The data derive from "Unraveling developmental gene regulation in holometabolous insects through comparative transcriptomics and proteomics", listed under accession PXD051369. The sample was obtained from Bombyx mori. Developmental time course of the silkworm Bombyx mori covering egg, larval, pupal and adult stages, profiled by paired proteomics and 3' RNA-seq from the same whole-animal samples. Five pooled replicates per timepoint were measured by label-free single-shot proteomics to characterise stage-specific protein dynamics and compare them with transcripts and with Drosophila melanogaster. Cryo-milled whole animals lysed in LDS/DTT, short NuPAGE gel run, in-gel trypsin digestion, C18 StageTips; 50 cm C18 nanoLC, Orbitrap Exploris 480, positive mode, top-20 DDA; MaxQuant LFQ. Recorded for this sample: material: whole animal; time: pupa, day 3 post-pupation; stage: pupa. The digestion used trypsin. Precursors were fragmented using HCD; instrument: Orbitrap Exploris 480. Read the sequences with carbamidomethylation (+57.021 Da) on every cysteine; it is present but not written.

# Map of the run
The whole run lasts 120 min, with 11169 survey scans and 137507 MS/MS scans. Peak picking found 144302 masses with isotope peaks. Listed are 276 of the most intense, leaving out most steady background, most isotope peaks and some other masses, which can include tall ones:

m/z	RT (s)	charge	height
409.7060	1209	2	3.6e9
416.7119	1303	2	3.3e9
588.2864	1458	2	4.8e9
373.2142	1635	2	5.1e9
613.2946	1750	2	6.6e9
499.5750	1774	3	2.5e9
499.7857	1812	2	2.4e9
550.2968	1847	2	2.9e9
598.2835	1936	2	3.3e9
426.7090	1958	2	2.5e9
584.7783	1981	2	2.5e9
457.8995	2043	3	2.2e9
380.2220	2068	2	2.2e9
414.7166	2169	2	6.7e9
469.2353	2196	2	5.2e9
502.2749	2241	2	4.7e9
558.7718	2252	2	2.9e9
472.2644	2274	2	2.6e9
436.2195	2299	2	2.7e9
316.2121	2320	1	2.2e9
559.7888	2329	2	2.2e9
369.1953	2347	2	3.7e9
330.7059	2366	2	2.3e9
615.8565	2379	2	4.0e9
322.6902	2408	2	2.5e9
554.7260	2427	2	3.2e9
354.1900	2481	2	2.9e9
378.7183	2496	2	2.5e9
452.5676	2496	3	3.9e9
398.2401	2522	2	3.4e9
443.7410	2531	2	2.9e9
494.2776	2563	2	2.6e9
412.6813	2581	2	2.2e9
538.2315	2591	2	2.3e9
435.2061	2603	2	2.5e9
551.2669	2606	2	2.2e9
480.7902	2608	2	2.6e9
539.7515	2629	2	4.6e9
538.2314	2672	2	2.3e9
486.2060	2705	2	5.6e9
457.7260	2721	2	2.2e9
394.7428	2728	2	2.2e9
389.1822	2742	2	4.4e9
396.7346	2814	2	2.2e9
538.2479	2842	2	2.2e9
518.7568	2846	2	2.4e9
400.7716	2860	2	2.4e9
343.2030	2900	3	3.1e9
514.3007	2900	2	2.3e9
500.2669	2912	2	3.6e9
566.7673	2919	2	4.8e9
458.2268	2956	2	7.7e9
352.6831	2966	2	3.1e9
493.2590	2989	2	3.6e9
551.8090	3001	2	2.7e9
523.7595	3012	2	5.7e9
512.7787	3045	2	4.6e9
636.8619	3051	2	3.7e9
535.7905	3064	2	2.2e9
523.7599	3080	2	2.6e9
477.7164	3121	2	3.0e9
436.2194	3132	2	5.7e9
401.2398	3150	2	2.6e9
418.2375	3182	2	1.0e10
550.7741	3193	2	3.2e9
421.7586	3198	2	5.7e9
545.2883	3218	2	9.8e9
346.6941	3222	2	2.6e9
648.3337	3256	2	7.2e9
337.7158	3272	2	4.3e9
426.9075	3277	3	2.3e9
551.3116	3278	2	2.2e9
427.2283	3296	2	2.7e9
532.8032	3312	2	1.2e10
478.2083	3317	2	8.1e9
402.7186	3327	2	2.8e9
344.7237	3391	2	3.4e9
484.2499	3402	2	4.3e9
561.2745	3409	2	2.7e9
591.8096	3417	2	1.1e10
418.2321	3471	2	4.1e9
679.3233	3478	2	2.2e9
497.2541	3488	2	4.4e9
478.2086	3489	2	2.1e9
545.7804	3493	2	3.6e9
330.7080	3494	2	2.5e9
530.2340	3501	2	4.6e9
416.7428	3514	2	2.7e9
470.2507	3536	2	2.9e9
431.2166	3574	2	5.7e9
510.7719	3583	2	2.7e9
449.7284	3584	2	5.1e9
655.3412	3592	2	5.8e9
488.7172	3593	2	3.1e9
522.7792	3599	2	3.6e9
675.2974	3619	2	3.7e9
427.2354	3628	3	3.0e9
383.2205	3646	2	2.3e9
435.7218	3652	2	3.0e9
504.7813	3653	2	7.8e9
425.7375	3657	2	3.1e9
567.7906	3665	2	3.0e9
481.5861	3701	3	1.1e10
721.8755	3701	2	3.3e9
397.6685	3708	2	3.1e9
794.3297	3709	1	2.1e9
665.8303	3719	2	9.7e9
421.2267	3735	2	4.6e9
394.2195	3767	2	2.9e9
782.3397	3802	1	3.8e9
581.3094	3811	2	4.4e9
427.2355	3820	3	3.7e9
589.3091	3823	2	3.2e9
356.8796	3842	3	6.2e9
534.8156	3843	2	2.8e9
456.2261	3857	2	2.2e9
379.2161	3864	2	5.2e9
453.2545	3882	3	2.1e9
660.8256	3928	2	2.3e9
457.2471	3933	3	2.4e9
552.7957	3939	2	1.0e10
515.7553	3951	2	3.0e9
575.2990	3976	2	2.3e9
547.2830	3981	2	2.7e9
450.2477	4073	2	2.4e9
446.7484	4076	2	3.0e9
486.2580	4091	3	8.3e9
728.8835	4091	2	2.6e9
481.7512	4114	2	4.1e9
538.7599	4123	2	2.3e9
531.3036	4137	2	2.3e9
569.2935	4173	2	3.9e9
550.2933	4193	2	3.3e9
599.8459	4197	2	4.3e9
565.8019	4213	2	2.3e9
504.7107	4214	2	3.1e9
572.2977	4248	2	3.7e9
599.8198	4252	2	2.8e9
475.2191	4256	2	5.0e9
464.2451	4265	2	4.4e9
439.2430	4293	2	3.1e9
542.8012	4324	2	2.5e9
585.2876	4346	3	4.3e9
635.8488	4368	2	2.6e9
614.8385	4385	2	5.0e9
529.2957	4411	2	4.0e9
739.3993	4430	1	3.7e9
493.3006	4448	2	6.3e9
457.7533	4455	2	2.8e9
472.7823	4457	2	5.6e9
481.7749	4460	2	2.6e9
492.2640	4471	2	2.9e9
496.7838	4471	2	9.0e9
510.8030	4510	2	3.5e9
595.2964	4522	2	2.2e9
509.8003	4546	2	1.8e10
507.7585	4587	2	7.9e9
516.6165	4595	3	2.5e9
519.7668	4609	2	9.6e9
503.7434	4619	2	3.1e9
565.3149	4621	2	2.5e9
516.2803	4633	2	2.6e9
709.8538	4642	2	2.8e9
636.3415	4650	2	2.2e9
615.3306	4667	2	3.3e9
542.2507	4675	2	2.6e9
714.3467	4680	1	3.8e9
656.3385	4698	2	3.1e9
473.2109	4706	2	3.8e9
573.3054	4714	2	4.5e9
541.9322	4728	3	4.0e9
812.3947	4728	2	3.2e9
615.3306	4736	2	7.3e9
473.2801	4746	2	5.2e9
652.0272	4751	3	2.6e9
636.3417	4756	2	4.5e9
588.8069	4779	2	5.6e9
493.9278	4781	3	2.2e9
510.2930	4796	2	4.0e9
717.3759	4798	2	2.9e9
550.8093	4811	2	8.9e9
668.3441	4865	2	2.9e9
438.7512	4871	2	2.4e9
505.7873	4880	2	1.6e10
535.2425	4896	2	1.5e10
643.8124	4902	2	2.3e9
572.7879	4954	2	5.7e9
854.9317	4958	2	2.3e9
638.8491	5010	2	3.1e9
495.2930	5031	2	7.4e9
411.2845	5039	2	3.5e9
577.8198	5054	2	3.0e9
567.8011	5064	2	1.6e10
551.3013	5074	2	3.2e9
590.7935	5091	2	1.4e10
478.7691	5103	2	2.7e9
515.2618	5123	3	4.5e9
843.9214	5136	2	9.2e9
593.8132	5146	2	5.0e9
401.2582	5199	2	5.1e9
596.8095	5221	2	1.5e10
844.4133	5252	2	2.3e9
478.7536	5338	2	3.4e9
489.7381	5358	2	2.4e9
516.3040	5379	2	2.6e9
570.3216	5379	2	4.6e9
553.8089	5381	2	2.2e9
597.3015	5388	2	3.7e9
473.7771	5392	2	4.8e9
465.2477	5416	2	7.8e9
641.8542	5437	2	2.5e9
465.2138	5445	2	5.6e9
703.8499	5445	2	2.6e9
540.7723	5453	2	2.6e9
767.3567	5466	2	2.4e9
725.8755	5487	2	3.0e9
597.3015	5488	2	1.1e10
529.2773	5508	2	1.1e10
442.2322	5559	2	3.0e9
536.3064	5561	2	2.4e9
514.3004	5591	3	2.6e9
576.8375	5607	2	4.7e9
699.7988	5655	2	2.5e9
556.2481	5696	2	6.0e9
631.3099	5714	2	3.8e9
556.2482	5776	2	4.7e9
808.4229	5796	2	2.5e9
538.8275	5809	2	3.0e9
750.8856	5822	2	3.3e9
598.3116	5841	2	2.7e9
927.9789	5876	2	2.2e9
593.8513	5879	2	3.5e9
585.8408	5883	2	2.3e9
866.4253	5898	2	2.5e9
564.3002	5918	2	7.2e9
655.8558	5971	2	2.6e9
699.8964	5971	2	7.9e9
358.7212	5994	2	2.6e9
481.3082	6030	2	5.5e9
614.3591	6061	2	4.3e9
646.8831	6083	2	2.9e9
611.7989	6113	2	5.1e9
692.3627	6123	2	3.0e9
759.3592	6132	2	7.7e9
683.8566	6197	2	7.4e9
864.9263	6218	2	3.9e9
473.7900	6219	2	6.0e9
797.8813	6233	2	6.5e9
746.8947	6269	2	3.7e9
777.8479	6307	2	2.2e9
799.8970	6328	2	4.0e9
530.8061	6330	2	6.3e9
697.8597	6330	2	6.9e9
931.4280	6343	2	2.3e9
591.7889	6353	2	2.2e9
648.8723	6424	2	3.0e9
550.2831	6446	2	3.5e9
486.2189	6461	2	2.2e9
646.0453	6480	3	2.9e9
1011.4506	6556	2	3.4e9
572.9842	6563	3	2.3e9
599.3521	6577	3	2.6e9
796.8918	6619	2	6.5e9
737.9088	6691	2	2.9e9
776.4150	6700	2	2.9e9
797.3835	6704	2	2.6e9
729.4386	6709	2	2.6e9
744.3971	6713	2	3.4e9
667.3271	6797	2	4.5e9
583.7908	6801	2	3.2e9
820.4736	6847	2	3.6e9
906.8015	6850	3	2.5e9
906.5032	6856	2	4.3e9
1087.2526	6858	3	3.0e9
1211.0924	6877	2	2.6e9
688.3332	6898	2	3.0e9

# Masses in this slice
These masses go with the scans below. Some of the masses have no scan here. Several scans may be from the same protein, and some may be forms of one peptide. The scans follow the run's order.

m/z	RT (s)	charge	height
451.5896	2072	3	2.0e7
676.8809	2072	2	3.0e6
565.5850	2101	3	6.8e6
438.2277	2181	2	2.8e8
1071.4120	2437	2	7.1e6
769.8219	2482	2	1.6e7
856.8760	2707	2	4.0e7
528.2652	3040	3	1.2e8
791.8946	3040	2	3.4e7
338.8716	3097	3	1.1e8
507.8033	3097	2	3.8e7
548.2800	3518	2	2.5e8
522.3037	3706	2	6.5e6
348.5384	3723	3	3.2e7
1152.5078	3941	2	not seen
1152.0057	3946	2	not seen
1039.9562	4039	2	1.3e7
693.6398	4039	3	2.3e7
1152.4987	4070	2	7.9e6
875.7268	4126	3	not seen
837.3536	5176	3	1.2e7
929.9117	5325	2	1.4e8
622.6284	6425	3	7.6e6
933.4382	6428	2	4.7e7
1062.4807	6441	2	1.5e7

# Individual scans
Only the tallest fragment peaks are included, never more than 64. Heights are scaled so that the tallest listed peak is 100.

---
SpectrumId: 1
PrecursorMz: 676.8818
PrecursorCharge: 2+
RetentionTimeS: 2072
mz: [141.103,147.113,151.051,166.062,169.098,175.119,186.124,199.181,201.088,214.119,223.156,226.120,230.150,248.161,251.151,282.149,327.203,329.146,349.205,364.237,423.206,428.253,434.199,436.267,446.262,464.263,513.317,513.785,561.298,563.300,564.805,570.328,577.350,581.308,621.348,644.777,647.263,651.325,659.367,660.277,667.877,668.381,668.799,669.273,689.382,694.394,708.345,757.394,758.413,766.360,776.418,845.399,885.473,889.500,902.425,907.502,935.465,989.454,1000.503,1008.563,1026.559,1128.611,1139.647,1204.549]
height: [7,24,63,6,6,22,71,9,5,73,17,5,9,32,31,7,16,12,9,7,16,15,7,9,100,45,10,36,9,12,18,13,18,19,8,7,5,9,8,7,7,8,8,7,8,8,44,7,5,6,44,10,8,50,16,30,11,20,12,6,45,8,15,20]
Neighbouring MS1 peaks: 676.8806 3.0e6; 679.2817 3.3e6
Best candidate: NVIHISKDPTTK
Probability: 0.99
Fragment ions: 446.26 [y4], 214.12 [b2], 186.12 [a2], 889.50 [y8], 464.26 [b4], 1026.56 [y9], 776.42 [y7], 513.79 [y9^2], 248.16 [y2], 251.15 [internal IH], 907.50 [b8], 147.11 [y1], 577.35 [b5], 223.16 [internal IH-CO], 327.20 [b3], 1139.65 [y10], 428.25 [y4-H2O], 570.33 [y10^2], 230.15 [y2-H2O], 436.27 [a4], 349.21 [y3], 668.38 [parent-H2O^2+i], 689.38 [y6], 364.24 [internal IHI], 667.88 [parent-H2O^2], 758.41 [y7-H2O]

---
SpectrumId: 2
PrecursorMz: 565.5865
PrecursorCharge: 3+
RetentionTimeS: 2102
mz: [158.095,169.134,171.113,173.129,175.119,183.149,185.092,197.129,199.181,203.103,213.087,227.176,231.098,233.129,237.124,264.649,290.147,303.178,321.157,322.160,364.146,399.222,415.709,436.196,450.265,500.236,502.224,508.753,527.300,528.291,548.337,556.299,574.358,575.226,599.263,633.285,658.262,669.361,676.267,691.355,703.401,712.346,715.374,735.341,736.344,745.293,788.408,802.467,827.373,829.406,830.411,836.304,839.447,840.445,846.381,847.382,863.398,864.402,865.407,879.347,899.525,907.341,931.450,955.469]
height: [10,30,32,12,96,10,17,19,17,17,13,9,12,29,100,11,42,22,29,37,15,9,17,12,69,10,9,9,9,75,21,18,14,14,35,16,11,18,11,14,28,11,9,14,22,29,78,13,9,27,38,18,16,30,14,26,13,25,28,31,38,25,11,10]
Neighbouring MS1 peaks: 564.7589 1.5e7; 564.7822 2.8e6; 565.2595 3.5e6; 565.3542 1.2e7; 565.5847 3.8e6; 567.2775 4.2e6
Best candidate: RCEETCAPYPNAAR
Probability: 0.99
Fragment ions: 175.12 [y1], 788.41 [y7], 528.29 [y5], 879.35 [a7], 907.34 [b7], 836.30 [b6], 691.36 [y6], 575.23 [b4], 658.26 [b5-H2O], 264.65 [y5^2], 158.10 [y1-NH3]
Probable co-eluting peptide: ESSDIYCTR, 2+, precursor 565.74. Ions: 436.20 [y3], 599.26 [y4], 712.35 [y5], 827.37 [y6]

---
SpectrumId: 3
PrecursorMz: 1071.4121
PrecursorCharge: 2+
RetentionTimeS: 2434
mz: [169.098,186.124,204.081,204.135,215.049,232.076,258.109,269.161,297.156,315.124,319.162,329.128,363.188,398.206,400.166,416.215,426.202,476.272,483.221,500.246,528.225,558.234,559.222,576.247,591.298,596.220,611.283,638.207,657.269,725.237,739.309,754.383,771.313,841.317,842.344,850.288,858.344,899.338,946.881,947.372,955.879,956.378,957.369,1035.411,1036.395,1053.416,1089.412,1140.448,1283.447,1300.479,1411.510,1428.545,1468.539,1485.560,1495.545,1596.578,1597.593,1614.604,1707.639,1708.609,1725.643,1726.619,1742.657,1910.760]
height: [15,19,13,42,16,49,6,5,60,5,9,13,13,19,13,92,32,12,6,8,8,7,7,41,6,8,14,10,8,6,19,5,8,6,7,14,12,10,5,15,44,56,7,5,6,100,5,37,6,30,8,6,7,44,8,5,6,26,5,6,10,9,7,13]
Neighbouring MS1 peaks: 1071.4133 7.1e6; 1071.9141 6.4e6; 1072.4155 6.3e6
Best candidate: ACPAQEGQCSPGCYCPDGK
Probability: 0.99
Fragment ions: 1053.42 [y9], 416.22 [y4], 297.16 [internal PAQ], 956.38 [y17^2+i], 232.08 [b2], 955.88 [y17^2], 1485.56 [y13], 204.14 [y2], 576.25 [y5], 1140.45 [y10], 426.20 [internal PAQE], 1300.48 [y11], 1614.60 [y14], 739.31 [y6], 186.12 [y2-H2O], 398.21 [y4-H2O], 947.37 [y17-NH3^2], 169.10 [internal PA], 611.28 [internal PAQEGQ], 1910.76 [y17], 329.13 [b3], 400.17 [b4], 204.08 [a2], 1725.64 [y15-NH3], 638.21 [internal PGCYC], 899.34 [y7], 319.16 [y3], 1726.62 [b15], 657.27 [b6], 1411.51 [y12-NH3], 528.23 [b5], 1742.66 [y15], 559.22 [y5-NH3], 558.23 [y5-H2O], 842.34 [b8], 1468.54 [y13-NH3], 483.22 [internal PAQEG], 1283.45 [y11-NH3], 1597.59 [y14-H2O+i], 258.11 [internal QE], 1428.55 [y12], 1708.61 [b15-H2O], 1036.40 [y9-NH3], 1089.41 [b10], 1035.41 [y9-H2O], 946.88 [y17-H2O^2], 1596.58 [y14-H2O]

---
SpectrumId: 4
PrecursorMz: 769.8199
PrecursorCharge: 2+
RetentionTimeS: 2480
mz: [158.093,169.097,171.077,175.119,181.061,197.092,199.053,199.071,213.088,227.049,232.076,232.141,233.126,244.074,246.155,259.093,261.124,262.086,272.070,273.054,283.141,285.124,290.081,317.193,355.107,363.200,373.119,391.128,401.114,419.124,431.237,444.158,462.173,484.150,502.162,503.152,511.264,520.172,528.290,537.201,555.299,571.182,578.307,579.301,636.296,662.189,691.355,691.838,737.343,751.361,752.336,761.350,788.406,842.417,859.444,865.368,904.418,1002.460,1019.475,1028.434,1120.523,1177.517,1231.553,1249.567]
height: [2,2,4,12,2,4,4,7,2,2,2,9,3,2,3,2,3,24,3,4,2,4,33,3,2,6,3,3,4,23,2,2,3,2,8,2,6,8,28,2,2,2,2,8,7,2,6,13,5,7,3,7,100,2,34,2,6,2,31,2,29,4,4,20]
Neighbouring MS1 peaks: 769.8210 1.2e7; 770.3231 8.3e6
Relative to scan 2, the neutral mass is about 156.11 Da lighter. Recurring here: scan 2's y1, y5, y6 and y7. Moved by the same mass: that scan's b4 to 419.12 (b3 here).
Best candidate: CEETCAPYPNAAR
Probability: 0.99
Fragment ions: 788.41 [y7], 859.44 [y8], 290.08 [b2], 1019.48 [y9], 1120.52 [y10], 528.29 [y5], 262.09 [a2], 419.12 [b3], 1249.57 [y11], 175.12 [y1], 520.17 [b4], 502.16 [b4-H2O], 691.36 [y6], 511.26 [y5-NH3], 1231.55 [y11-H2O], 401.11 [b3-H2O], 246.16 [y2], 261.12 [internal PY], 272.07 [b2-H2O], 317.19 [y3], 391.13 [a3], 232.08 [internal CA], 431.24 [y4], 169.10 [internal AP], 283.14 [internal PNA], 259.09 [internal EE], 662.19 [b5-H2O], 842.42 [y8-NH3], 158.09 [y1-NH3]

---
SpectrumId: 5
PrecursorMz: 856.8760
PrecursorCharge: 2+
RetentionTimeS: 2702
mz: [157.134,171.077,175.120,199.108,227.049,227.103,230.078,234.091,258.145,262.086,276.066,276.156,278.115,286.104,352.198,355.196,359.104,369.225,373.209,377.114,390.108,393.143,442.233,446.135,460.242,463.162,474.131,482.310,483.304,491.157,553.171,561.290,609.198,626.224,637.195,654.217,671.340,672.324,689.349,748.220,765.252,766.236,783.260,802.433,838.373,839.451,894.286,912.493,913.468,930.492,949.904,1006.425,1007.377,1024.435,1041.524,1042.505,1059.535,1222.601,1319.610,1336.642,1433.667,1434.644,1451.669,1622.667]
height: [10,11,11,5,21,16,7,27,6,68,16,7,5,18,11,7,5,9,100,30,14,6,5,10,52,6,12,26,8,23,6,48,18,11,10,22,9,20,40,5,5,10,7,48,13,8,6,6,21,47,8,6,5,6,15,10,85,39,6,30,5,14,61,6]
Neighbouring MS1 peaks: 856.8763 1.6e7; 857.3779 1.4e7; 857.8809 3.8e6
Best candidate: TCDNYEQLQTSPEK
Probability: 0.99
Fragment ions: 373.21 [y3], 1059.54 [y9], 262.09 [b2], 1451.67 [y12], 460.24 [y4], 561.29 [y5], 802.43 [y7], 930.49 [y8], 689.35 [y6], 1222.60 [y10], 1336.64 [y11], 377.11 [b3], 234.09 [a2], 491.16 [b4], 654.22 [b5], 913.47 [y8-NH3], 672.32 [y6-NH3], 276.07 [internal CD], 227.10 [internal PE], 1041.52 [y9-H2O], 390.11 [internal CDN], 1434.64 [y12-NH3], 474.13 [b4-NH3], 626.22 [a5], 766.24 [b6-NH3], 637.20 [b5-NH3], 1042.51 [y9-NH3], 671.34 [y6-H2O], 355.20 [y3-H2O], 783.26 [b6], 230.08 [internal DN], 276.16 [y2], 258.15 [y2-H2O], 1319.61 [y11-NH3], 393.14 [internal DNY], 553.17 [internal CDNY], 463.16 [a4], 359.10 [b3-H2O], 765.25 [b6-H2O], 199.11 [internal PE-CO], 278.12 [internal NY], 442.23 [y4-H2O], 1433.67 [y12-H2O], 1007.38 [b8-NH3]

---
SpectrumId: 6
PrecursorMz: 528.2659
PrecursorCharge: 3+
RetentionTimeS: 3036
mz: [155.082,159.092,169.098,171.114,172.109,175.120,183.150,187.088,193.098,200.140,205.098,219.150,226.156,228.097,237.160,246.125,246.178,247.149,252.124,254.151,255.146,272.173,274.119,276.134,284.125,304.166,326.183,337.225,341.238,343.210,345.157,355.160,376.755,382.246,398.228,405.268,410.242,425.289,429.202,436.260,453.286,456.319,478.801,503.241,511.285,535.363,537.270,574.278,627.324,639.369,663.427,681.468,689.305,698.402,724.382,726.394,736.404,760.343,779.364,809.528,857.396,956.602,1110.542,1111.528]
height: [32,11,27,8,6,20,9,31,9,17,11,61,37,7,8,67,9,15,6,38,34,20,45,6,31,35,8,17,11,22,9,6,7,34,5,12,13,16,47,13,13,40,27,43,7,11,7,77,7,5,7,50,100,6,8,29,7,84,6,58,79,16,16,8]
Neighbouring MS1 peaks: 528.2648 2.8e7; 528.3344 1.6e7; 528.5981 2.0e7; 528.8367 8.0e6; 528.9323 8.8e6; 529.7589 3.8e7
Best candidate: SWAKPGVPADACAPR
Probability: 0.99
Fragment ions: 689.31 [y6], 760.34 [y7], 857.40 [y8], 574.28 [y5], 246.13 [a2], 429.20 [y8^2], 274.12 [b2], 503.24 [y4], 254.15 [internal PGV], 226.16 [internal KP], 255.15 [y2-NH3], 382.25 [internal KPGV], 155.08 [internal PG], 284.13 [internal PAD], 726.39 [b7], 169.10 [internal PA], 343.21 [y3], 175.12 [y1], 272.17 [y2], 200.14 [internal AK], 1110.54 [y11], 159.09 [imm(W)], 345.16 [b3], 326.18 [y3-NH3], 627.32 [b6], 537.27 [internal PGVPAD], 172.11 [y3^2], 355.16 [internal PADA], 252.12 [y4^2], 698.40 [a7]

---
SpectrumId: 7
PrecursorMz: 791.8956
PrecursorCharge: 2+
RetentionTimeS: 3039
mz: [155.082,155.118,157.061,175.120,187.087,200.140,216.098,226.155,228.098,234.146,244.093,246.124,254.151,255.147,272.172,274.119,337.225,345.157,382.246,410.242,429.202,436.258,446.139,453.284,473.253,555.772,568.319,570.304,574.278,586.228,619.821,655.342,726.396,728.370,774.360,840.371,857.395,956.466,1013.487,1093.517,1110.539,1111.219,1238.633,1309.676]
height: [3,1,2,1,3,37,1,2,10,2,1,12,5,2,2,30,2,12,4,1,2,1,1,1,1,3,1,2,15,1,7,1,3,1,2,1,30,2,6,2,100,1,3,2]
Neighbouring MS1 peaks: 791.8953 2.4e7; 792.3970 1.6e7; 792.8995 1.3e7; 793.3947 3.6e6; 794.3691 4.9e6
The same neutral mass as scan 6, at another charge and at about the same time. Shared peaks include that scan's b3, b7, y1, y2, y5, y8, y8^2 and y11.
Best candidate: SWAKPGVPADACAPR
Probability: 0.99
Fragment ions: 1110.54 [y11], 200.14 [internal AK], 274.12 [b2], 857.40 [y8], 574.28 [y5], 246.12 [a2], 345.16 [b3], 619.82 [y12^2], 1013.49 [y10], 254.15 [internal PGV], 382.25 [internal KPGV], 726.40 [b7], 555.77 [y11^2], 155.08 [internal PG], 1238.63 [y12], 1309.68 [y13], 1093.52 [y11-NH3], 272.17 [y2], 956.47 [y9], 255.15 [y2-NH3], 429.20 [y8^2], 226.16 [internal KP], 570.30 [b5], 175.12 [y1], 655.34 [y13^2], 840.37 [y8-NH3], 473.25 [b4], 586.23 [internal PADACA]

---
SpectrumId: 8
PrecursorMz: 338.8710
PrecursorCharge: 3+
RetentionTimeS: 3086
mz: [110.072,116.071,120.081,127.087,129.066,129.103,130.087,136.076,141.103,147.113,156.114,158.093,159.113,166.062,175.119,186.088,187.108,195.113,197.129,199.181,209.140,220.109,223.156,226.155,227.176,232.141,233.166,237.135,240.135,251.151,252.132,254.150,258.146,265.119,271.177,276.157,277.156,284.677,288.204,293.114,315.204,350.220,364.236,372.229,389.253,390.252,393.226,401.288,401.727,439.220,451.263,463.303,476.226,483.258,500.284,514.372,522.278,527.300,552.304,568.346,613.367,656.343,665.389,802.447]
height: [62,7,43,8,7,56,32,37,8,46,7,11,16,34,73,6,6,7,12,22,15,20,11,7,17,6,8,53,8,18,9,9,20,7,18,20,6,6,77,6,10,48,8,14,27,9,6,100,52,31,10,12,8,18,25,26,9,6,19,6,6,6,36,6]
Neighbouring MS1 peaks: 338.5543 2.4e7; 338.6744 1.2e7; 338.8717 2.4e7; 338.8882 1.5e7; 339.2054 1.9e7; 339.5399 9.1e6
Best candidate: IVHLIYEK
Probability: 0.99
Fragment ions: 110.07 [imm(H)], 129.10 [y1-H2O], 401.73 [y6^2], 350.22 [b3], 147.11 [y1], 136.08 [imm(Y)], 665.39 [y5], 130.09 [y1-NH3], 439.22 [y3], 276.16 [y2], 258.15 [y2-H2O], 552.30 [y4], 463.30 [b4], 451.26 [y7^2], 364.24 [internal HLI], 527.30 [internal HLIY], 802.45 [y6]
Probable co-eluting peptide: KSVGQILLR, 3+, precursor 338.55. Ions: 175.12 [y1], 288.20 [y2], 315.20 [b3], 401.29 [y3], 500.28 [b5], 514.37 [y4], 613.37 [b6]

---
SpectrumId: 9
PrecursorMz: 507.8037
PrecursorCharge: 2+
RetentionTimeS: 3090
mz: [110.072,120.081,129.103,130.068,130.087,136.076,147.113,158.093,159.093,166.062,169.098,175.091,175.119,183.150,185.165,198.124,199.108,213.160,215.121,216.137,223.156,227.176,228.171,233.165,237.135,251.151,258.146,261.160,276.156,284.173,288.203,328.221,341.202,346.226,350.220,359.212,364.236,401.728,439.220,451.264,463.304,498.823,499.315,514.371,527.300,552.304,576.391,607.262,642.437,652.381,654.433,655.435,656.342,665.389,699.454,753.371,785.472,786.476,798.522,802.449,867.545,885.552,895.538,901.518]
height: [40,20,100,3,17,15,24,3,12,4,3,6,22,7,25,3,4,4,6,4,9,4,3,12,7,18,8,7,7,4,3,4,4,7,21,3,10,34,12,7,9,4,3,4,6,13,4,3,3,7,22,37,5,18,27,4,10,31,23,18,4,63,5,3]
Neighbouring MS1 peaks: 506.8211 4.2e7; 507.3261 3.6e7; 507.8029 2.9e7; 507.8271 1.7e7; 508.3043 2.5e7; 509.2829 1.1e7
Same neutral mass as scan 8, at another charge and at about the same time. Recurring here: that scan's y1, y2, y3, y4, y5, y6, y6^2 and y7^2.
Best candidate: IVHLIYEK
Probability: 0.99
Fragment ions: 129.10 [y1-H2O], 110.07 [imm(H)], 401.73 [y6^2], 185.17 [a2], 147.11 [y1], 350.22 [b3], 802.45 [y6], 665.39 [y5], 130.09 [y1-NH3], 136.08 [imm(Y)], 552.30 [y4], 439.22 [y3], 364.24 [internal HLI], 463.30 [b4], 258.15 [y2-H2O], 276.16 [y2], 451.26 [y7^2], 576.39 [b5], 213.16 [b2], 901.52 [y7]
Probable co-eluting peptide: KVMPAVVIR, 2+, precursor 506.82. Ions: 175.12 [y1], 228.17 [b2], 288.20 [y2], 359.21 [b3], 527.30 [b5], 654.43 [y6], 785.47 [y7]

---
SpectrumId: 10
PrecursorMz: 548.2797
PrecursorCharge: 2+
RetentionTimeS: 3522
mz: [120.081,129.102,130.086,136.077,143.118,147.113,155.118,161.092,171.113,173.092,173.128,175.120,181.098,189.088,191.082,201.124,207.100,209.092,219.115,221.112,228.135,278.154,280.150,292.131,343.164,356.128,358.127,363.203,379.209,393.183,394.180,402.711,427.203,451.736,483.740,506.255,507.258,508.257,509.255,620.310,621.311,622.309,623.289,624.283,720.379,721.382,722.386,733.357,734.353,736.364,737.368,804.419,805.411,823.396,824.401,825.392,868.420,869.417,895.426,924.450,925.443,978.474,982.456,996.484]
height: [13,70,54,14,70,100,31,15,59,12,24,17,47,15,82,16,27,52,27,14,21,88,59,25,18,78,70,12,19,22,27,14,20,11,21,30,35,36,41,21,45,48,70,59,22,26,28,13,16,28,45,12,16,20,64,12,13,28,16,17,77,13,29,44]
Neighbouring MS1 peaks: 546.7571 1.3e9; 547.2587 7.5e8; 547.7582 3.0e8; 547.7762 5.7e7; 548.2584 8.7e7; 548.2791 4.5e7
Best candidate: VATSIDEFGR with an M+1 precursor
Probability: 0.99
Fragment ions: 143.12 [a2], 623.29 [y5], 824.40 [y7+i], 171.11 [b2], 737.37 [y6+i], 509.26 [y4+i], 508.26 [y4], 736.36 [y6], 823.40 [y7], 379.21 [y3], 924.45 [y8], 175.12 [y1], 978.47 [y9-NH3], 120.08 [imm(F)]

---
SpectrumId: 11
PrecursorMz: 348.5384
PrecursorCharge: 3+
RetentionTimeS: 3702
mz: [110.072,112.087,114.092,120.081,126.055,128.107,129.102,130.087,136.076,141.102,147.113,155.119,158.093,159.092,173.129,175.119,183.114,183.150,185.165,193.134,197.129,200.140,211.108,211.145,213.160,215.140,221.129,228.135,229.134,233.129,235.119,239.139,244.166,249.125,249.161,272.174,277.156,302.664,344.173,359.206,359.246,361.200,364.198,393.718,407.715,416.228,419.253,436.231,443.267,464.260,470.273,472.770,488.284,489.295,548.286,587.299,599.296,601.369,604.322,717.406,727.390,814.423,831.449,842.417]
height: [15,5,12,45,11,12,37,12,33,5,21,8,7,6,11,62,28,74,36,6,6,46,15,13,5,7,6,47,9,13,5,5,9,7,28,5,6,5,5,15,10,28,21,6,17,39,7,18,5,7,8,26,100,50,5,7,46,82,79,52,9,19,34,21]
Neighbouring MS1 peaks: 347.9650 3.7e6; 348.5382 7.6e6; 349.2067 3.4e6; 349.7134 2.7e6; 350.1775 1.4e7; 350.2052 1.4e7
Best candidate: VLNLDKWR
Probability: 0.99
Fragment ions: 604.32 [y4], 175.12 [y1], 717.41 [y5], 489.30 [y3], 416.23 [y6^2], 185.17 [a2], 831.45 [y6], 361.20 [y2], 472.77 [y7^2], 814.42 [y6-NH3], 407.72 [y6-NH3^2], 359.21 [y5^2], 158.09 [y1-NH3], 464.26 [y7-NH3^2], 587.30 [y4-NH3], 159.09 [imm(W)], 302.66 [y4^2], 112.09 [imm(R-NH3)], 344.17 [y2-NH3], 213.16 [b2]

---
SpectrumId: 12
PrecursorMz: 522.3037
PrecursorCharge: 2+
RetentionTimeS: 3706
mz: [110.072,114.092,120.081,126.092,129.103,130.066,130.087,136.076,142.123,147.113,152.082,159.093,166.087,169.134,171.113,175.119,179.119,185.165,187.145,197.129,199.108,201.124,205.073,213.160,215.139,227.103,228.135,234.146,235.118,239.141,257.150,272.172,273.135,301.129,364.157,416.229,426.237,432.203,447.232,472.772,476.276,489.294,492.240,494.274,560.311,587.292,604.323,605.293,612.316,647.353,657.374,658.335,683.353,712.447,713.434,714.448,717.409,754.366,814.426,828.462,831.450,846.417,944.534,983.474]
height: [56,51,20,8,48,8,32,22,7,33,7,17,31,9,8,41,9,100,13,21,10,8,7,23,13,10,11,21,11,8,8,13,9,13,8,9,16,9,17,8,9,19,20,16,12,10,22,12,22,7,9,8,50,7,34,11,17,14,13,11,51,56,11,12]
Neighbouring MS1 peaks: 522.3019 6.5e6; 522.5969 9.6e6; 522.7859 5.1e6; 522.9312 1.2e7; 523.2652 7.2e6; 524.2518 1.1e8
Same neutral mass as scan 11, at another charge and at about the same time. Shared peaks include that scan's b2, y1, y3, y4, y5, y6, y6^2 and y7^2.
Best candidate: VLNLDKWR
Probability: 0.99
Fragment ions: 185.17 [a2], 831.45 [y6], 175.12 [y1], 213.16 [b2], 604.32 [y4], 489.29 [y3], 159.09 [imm(W)], 717.41 [y5], 814.43 [y6-NH3], 944.53 [y7], 587.29 [y4-NH3], 416.23 [y6^2], 472.77 [y7^2]

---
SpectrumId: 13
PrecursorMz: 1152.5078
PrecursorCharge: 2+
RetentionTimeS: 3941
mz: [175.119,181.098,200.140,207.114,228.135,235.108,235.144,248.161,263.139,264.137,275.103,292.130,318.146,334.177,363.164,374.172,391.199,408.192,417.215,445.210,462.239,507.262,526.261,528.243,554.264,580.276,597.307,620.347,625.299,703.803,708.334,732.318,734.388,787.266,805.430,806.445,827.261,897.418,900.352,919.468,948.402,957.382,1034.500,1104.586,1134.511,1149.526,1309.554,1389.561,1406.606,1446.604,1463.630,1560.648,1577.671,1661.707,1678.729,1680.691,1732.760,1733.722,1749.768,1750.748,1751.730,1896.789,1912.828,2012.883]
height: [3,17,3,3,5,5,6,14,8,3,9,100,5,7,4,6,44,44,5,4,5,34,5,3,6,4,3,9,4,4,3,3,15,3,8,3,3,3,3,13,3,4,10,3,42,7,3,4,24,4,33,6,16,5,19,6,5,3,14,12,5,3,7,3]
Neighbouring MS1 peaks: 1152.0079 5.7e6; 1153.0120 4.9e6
Best candidate: YQVYATNGPCDDNANIVCTK with an M+1 precursor
Probability: 0.99
Fragment ions: 292.13 [b2], 391.20 [b3], 408.19 [y3], 507.26 [y4], 1463.63 [y13], 1406.61 [y12], 1678.73 [y15], 1577.67 [y14], 734.39 [y6], 1749.77 [y16], 248.16 [y2], 919.47 [y8], 1034.50 [y9], 620.35 [y5], 275.10 [b2-NH3], 805.43 [y7], 263.14 [internal VY], 1149.53 [y10], 1912.83 [y17], 334.18 [internal VYA], 374.17 [b3-NH3], 1560.65 [y14-NH3], 554.26 [b4], 235.14 [internal VY-CO], 462.24 [internal QVYA], 228.14 [internal QV], 235.11 [internal YA], 1661.71 [y15-NH3], 1446.60 [y13-NH3], 625.30 [b5], 703.80 [y12^2], 200.14 [internal QV-CO], 1309.55 [y11], 708.33 [b6-H2O], 897.42 [b8], 264.14 [a2], 732.32 [y13^2], 948.40 [y17-NH3^2], 207.11 [internal YA-CO], 597.31 [a5]

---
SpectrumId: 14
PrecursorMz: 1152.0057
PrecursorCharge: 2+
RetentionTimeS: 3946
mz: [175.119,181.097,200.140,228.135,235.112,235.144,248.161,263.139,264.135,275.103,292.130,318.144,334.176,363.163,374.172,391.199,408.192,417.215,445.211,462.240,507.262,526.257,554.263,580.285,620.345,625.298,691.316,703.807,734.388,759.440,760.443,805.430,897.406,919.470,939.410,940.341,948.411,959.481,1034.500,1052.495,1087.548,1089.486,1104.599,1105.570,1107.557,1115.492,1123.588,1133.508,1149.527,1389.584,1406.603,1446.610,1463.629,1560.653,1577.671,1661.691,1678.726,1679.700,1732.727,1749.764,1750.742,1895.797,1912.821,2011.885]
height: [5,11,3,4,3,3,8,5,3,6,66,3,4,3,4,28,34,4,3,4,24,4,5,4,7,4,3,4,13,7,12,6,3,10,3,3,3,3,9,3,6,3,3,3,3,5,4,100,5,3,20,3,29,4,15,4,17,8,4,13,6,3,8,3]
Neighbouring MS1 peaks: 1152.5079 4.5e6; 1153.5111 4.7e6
Best candidate: YQVYATNGPCDDNANIVCTK
Probability: 0.99
Fragment ions: 292.13 [b2], 408.19 [y3], 1463.63 [y13], 391.20 [b3], 507.26 [y4], 1406.60 [y12], 1678.73 [y15], 1577.67 [y14], 1749.76 [y16], 734.39 [y6], 919.47 [y8], 1034.50 [y9], 248.16 [y2], 1912.82 [y17], 620.35 [y5], 805.43 [y7], 275.10 [b2-NH3], 263.14 [internal VY], 554.26 [b4], 1149.53 [y10], 1560.65 [y14-NH3], 1732.73 [y16-NH3], 625.30 [b5], 1661.69 [y15-NH3], 703.81 [y12^2], 334.18 [internal VYA], 228.14 [internal QV], 374.17 [b3-NH3], 1389.58 [y12-NH3], 1446.61 [y13-NH3], 235.14 [internal VY-CO], 897.41 [b8], 264.14 [a2], 948.41 [y17-NH3^2], 2011.89 [y18], 200.14 [internal QV-CO]

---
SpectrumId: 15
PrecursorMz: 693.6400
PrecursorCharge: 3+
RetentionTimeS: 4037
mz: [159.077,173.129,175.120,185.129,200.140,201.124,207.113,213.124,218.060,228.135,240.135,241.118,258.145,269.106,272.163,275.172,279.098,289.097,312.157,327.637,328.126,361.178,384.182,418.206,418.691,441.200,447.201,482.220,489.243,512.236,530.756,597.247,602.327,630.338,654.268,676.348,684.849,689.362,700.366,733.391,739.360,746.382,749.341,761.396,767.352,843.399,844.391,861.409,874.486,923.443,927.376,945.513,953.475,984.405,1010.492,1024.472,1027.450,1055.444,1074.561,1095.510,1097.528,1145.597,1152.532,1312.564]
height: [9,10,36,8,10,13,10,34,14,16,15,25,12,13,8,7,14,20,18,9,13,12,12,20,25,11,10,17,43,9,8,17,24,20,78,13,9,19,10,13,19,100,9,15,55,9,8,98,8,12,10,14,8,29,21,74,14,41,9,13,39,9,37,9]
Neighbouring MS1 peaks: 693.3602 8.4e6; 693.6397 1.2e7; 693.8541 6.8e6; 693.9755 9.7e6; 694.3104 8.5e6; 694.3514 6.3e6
Best candidate: HMGGVDGLCGAYDGSLANER
Probability: 0.99
Fragment ions: 746.38 [y7], 861.41 [y8], 654.27 [b7], 1024.47 [y9], 767.35 [b8], 489.24 [y4], 1055.44 [b11], 1152.53 [y11], 175.12 [y1], 984.41 [b10], 602.33 [y5], 289.10 [internal CGA], 418.21 [y3], 689.36 [y6], 739.36 [a8], 597.25 [b6], 482.22 [b5], 240.14 [internal GSL-H2O], 1027.45 [a11], 218.06 [internal CG], 279.10 [internal YD], 201.12 [internal SL], 1095.51 [y10], 269.11 [b2], 258.15 [internal GSL], 384.18 [b8^2], 927.38 [b9], 173.13 [internal SL-CO], 327.64 [b7^2], 843.40 [y8-H2O], 749.34 [b8-H2O], 1312.56 [y12], 272.16 [internal SLA], 185.13 [internal LA]

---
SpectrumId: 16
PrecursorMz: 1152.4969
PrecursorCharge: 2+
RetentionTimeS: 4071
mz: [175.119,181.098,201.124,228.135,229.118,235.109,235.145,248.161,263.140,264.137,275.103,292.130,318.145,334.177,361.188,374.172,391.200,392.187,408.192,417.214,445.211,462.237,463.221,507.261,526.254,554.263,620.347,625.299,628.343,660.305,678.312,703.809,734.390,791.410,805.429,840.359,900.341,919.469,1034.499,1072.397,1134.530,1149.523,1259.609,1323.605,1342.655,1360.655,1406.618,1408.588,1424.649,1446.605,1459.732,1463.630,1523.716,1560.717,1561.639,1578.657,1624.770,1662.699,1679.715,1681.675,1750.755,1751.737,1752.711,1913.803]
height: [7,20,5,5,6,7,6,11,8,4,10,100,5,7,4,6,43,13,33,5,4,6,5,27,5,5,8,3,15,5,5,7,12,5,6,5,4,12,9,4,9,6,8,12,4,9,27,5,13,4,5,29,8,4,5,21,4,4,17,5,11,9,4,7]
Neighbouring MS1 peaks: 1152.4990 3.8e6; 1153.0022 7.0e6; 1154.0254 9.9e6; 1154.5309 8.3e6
Relative to scan 14, the neutral mass is about 0.98 Da heavier. The peaks in common include that scan's y6, y7, y8, y9, y10, y12, y12^2 and y13. Moved by the same mass: scan 14's y14 to 1578.66, y15 to 1679.72, y16 to 1750.76, y17 to 1913.80.
Best candidate: YQVYATN(deam)GPCDDNANIVCTK
Probability: 0.99
Fragment ions: 292.13 [b2], 391.20 [b3], 408.19 [y3], 1463.63 [y13], 507.26 [y4], 1406.62 [y12], 1578.66 [y14], 1679.72 [y15], 734.39 [y6], 919.47 [y8], 1750.76 [y16], 248.16 [y2], 275.10 [b2-NH3], 1034.50 [y9], 263.14 [internal VY], 620.35 [y5], 703.81 [y12^2], 1913.80 [y17], 235.11 [internal YA], 334.18 [internal VYA], 374.17 [b3-NH3], 805.43 [y7], 462.24 [internal QVYA], 235.15 [internal VY-CO], 1149.52 [y10], 554.26 [b4], 840.36 [y15^2], 1561.64 [y14-NH3], 228.14 [internal QV], 1446.61 [y13-NH3], 264.14 [a2], 625.30 [b5]

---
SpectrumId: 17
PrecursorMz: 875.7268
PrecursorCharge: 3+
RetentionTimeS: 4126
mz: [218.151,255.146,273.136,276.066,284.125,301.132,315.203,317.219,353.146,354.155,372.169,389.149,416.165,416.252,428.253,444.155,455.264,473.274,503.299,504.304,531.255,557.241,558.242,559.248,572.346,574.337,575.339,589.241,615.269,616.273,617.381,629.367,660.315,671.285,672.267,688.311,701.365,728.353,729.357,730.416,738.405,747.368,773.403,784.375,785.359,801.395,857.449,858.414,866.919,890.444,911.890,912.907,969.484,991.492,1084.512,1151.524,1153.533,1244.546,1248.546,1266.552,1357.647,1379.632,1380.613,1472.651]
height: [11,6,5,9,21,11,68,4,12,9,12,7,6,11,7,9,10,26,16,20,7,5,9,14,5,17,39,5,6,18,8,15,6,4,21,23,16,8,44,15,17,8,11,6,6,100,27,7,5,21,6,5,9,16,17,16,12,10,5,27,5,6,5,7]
Best candidate: KGDQCVLPADCLDCTCTGVGTPAK with an M+2 precursor
Probability: 0.99
Fragment ions: 801.40 [b7], 315.20 [y3], 1266.55 [y12], 473.27 [y5], 688.31 [b6], 672.27 [internal PADCLD], 890.44 [y9], 284.13 [b3-NH3], 1084.51 [b10], 1151.52 [y11], 991.49 [y10], 629.37 [y7], 730.42 [y8], 559.25 [internal PADCL+2i], 773.40 [a7], 218.15 [y2], 416.25 [y4], 455.26 [y5-H2O], 1244.55 [b11], 558.24 [internal PADCL+i], 444.16 [internal PADC], 969.48 [b9], 276.07 [internal DC], 389.15 [internal DCL], 1472.65 [b13], 911.89 [y17^2], 784.38 [b7-NH3], 1379.63 [y13], 660.32 [a6], 557.24 [internal PADCL], 1248.55 [y12-H2O], 589.24 [b5], 572.35 [y6], 671.29 [b6-NH3]

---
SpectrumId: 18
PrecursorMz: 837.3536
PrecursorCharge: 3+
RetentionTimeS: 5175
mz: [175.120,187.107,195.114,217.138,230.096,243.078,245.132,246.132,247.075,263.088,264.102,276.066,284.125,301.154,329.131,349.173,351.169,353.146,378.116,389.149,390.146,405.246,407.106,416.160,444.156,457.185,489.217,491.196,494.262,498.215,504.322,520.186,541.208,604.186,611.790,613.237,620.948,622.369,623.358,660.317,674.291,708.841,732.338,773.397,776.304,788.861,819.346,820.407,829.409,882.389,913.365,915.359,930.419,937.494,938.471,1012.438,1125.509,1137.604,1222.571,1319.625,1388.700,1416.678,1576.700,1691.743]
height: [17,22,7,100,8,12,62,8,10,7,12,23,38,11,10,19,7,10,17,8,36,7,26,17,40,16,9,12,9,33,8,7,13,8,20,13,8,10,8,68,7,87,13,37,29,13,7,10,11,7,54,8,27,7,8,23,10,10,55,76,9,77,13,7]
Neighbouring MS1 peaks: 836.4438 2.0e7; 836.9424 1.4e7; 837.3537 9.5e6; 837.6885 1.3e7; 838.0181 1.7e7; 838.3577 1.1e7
Best candidate: LMMDCPADCPPPLVHYDCYR
Probability: 0.99
Fragment ions: 217.14 [a2], 708.84 [y11^2], 1416.68 [y11], 1319.63 [y10], 660.32 [y10^2], 245.13 [b2], 1222.57 [y9], 913.37 [y6], 444.16 [internal DCPA], 284.13 [internal PAD], 498.22 [y3], 776.30 [y5], 930.42 [y15^2], 407.11 [internal MDC], 276.07 [internal DC], 1012.44 [y7], 611.79 [y9^2], 175.12 [y1], 416.16 [internal HYD], 378.12 [internal MMD], 457.19 [y6^2], 788.86 [y12^2], 541.21 [internal PADCP], 1576.70 [y12], 613.24 [y4], 491.20 [b4], 247.08 [internal MD], 1125.51 [y8], 329.13 [internal CPA], 504.32 [internal PPPLV], 195.11 [internal PP], 1691.74 [y13], 263.09 [internal MM]

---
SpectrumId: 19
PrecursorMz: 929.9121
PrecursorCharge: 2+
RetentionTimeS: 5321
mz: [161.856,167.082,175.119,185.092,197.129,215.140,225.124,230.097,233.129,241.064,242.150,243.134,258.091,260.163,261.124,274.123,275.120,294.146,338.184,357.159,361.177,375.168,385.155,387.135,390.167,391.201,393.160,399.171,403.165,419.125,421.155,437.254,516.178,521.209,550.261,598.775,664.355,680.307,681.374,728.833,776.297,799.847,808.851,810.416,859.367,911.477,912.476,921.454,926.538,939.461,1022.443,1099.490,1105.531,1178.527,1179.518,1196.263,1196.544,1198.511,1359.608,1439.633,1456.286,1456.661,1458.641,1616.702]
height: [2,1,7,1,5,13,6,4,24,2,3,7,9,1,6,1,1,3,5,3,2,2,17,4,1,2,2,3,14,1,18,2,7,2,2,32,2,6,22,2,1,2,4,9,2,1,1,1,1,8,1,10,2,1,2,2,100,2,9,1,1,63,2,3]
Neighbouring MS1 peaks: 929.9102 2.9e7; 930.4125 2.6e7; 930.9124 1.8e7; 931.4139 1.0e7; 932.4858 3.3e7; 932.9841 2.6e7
Best candidate: ELCPYPCEEPFVYR
Probability: 0.99
Fragment ions: 1196.54 [y9], 1456.66 [y11], 598.78 [y9^2], 233.13 [internal PY-CO], 681.37 [y5], 421.16 [internal CPY], 385.16 [b3-H2O], 403.17 [b3], 215.14 [a2], 1099.49 [y8], 810.42 [y6], 258.09 [internal CP], 1359.61 [y10], 939.46 [y7], 243.13 [b2], 516.18 [internal PCEE], 175.12 [y1], 225.12 [b2-H2O], 680.31 [y10^2], 261.12 [internal PY], 338.18 [y2], 808.85 [y12^2], 387.14 [internal PCE], 230.10 [internal CP-CO], 1616.70 [y12], 1179.52 [y9-NH3], 728.83 [y11^2], 437.25 [y3], 375.17 [a3], 799.85 [y12-H2O^2], 921.45 [y7-H2O], 1439.63 [y11-NH3], 1178.53 [y9-H2O], 776.30 [internal PYPCEE], 419.13 [internal CEE], 274.12 [internal LC]

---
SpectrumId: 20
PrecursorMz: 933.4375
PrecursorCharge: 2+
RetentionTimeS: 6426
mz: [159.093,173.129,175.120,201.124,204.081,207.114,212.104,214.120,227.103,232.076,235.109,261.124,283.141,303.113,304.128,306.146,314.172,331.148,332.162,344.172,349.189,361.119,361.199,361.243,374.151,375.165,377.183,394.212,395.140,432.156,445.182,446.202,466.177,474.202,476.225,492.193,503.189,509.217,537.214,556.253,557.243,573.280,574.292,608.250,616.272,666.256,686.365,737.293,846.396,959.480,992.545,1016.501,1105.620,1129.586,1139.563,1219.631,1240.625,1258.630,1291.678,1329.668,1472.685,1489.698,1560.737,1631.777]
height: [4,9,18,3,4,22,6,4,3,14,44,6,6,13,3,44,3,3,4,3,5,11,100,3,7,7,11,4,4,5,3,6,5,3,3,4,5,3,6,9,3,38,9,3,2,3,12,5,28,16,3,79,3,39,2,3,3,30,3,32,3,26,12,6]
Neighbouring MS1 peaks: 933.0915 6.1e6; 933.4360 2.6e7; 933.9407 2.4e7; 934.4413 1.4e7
Best candidate: YAAACAELGLCLPDWR
Probability: 0.99
Fragment ions: 361.20 [y2], 1016.50 [y8], 306.15 [b3], 235.11 [b2], 1129.59 [y9], 573.28 [y4], 1329.67 [y11], 1258.63 [y10], 846.40 [y6], 1489.70 [y12], 207.11 [a2], 175.12 [y1], 959.48 [y7], 232.08 [internal AC], 303.11 [internal AAC], 686.37 [y5], 1560.74 [y13], 377.18 [b4], 361.12 [internal CAE], 556.25 [y4-NH3], 374.15 [internal AAAC], 1631.78 [y14], 537.21 [b5], 737.29 [b7], 349.19 [a4], 432.16 [internal ACAE], 214.12 [internal AAA], 159.09 [imm(W)], 204.08 [internal AC-CO], 1240.63 [y10-H2O], 608.25 [b6], 474.20 [internal CAEL], 509.22 [a5], 476.23 [y3], 344.17 [y2-NH3], 314.17 [internal AEL]

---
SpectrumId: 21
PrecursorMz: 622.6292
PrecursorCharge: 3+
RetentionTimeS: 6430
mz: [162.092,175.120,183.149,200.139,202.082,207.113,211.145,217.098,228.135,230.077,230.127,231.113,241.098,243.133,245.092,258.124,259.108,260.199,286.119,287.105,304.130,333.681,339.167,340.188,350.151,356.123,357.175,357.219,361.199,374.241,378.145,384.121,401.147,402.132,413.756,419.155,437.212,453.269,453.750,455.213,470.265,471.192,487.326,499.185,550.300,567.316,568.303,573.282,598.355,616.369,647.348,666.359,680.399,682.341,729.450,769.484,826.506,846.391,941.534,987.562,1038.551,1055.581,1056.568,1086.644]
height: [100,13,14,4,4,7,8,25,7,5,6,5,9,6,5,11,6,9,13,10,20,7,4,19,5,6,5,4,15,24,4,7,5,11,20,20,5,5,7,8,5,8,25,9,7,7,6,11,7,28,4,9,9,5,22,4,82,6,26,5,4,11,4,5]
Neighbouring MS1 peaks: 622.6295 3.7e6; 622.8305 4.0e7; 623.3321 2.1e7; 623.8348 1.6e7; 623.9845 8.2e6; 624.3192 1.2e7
The same neutral mass as scan 20, in a different charge state and at about the same time. The peaks in common include scan 20's y1, y2, y4 and y6.
Best candidate: YAAACAELGLCLPDWR
Probability: 0.90
Fragment ions: 217.10 [b2-H2O], 361.20 [y2], 175.12 [y1], 573.28 [y4], 207.11 [a2], 846.39 [y6]

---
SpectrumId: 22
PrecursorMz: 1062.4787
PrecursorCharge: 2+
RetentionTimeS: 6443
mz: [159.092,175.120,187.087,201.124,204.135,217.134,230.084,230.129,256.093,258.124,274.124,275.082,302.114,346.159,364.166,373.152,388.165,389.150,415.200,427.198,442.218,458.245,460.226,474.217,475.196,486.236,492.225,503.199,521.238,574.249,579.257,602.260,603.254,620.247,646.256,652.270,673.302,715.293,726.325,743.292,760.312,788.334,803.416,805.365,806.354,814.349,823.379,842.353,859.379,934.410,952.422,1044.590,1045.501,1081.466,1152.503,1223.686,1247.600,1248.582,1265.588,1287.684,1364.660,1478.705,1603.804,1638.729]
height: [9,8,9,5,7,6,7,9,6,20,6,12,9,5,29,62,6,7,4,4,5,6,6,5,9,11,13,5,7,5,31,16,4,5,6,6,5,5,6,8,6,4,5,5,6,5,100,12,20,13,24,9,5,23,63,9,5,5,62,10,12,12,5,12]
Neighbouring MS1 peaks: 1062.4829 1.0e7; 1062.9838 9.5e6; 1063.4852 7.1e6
Best candidate: AWDLCNVIAEEPFSQCGK
Probability: 0.99
Fragment ions: 823.38 [y7], 1152.50 [y10], 1265.59 [y11], 373.15 [b3], 579.26 [y5], 364.17 [y3], 952.42 [y8], 1081.47 [y9], 258.12 [b2], 859.38 [b7], 934.41 [y8-H2O], 492.23 [y4], 1478.71 [y13], 1638.73 [y14], 1364.66 [y12], 842.35 [b7-NH3], 275.08 [internal CN], 486.24 [b4], 159.09 [imm(W)], 230.13 [a2], 302.11 [internal WD], 475.20 [y4-NH3], 743.29 [b6-NH3], 204.14 [y2], 389.15 [internal DLC], 760.31 [b6], 806.35 [y7-NH3], 274.12 [internal LC], 388.17 [internal LCN], 726.33 [y6], 805.37 [y7-H2O], 474.22 [y4-H2O], 415.20 [internal WDL]

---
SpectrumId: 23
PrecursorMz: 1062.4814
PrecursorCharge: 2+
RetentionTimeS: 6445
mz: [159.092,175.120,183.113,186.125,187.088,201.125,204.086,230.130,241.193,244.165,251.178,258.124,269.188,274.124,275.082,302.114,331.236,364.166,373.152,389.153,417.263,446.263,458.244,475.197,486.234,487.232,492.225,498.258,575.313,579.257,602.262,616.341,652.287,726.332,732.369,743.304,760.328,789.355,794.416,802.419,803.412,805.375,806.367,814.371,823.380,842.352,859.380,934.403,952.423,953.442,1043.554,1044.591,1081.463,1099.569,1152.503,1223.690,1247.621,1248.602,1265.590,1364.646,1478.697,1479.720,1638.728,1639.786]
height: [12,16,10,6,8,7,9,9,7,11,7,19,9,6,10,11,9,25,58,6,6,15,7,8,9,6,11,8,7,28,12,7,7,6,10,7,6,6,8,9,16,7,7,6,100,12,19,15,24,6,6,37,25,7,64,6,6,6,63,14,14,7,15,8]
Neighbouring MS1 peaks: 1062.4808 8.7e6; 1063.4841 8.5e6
The same precursor as scan 22 and at about the same time. Recurring here: that scan's y7, y8, y9, y10, y11, y12, y13 and y14.
Best candidate: AWDLCNVIAEEPFSQCGK
Probability: 0.99
Fragment ions: 823.38 [y7], 1152.50 [y10], 1265.59 [y11], 373.15 [b3], 579.26 [y5], 1081.46 [y9], 364.17 [y3], 952.42 [y8], 859.38 [b7], 258.12 [b2], 1638.73 [y14], 934.40 [y8-H2O], 1478.70 [y13], 1364.65 [y12], 842.35 [b7-NH3], 159.09 [imm(W)], 492.23 [y4], 302.11 [internal WD], 275.08 [internal CN], 230.13 [a2], 486.23 [b4], 475.20 [y4-NH3], 458.24 [a4], 805.38 [y7-H2O], 726.33 [y6], 274.12 [internal LC], 389.15 [internal DLC], 487.23 [internal LCNV], 186.13 [y2-H2O]

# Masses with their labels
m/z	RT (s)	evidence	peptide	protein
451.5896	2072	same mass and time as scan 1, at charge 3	NVIHISKDPTTK	Hemocytin (P98092)
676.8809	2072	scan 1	NVIHISKDPTTK	Hemocytin (P98092)
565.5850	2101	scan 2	RCEETCAPYPNAAR	Hemocytin (P98092)
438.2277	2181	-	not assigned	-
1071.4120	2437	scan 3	ACPAQEGQCSPGCYCPDGK	Hemocytin (P98092)
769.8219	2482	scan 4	CEETCAPYPNAAR	Hemocytin (P98092)
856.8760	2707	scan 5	TCDNYEQLQTSPEK	Hemocytin (P98092)
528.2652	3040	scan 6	SWAKPGVPADACAPR	Hemocytin (P98092)
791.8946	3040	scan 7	SWAKPGVPADACAPR	Hemocytin (P98092)
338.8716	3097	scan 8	IVHLIYEK	Hemocytin (P98092)
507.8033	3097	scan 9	IVHLIYEK	Hemocytin (P98092)
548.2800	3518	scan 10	VATSIDEFGR with an M+1 precursor	Hemocytin (P98092)
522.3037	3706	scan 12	VLNLDKWR	Hemocytin (P98092)
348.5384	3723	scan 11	VLNLDKWR	Hemocytin (P98092)
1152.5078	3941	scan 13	YQVYATNGPCDDNANIVCTK with an M+1 precursor	Hemocytin (P98092)
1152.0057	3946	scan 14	YQVYATNGPCDDNANIVCTK	Hemocytin (P98092)
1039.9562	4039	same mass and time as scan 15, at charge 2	HMGGVDGLCGAYDGSLANER	Hemocytin (P98092)
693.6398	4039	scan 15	HMGGVDGLCGAYDGSLANER	Hemocytin (P98092)
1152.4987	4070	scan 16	YQVYATN(deam)GPCDDNANIVCTK	Hemocytin (P98092)
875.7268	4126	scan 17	KGDQCVLPADCLDCTCTGVGTPAK with an M+2 precursor	Hemocytin (P98092)
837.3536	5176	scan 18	LMMDCPADCPPPLVHYDCYR	Hemocytin (P98092)
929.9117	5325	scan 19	ELCPYPCEEPFVYR	Hemocytin (P98092)
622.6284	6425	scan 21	YAAACAELGLCLPDWR	Hemocytin (P98092)
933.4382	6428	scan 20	YAAACAELGLCLPDWR	Hemocytin (P98092)
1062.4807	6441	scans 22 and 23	AWDLCNVIAEEPFSQCGK	Hemocytin (P98092)

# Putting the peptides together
- Scans 1, 2, 3, 4, 5, 6, 7, 8, 9, 10, 11, 12, 13, 14, 15, 16, 17, 18, 19, 20, 21, 22 and 23: 16 peptides of Hemocytin (P98092). These scans cover residues 1746-1765, 1772-1796, 1806-1831, 1882-1901, 1903-1935, 1938-1961, 1992-2031, 2206-2221, 2223-2236 and 2244-2257 of its 3133 residues.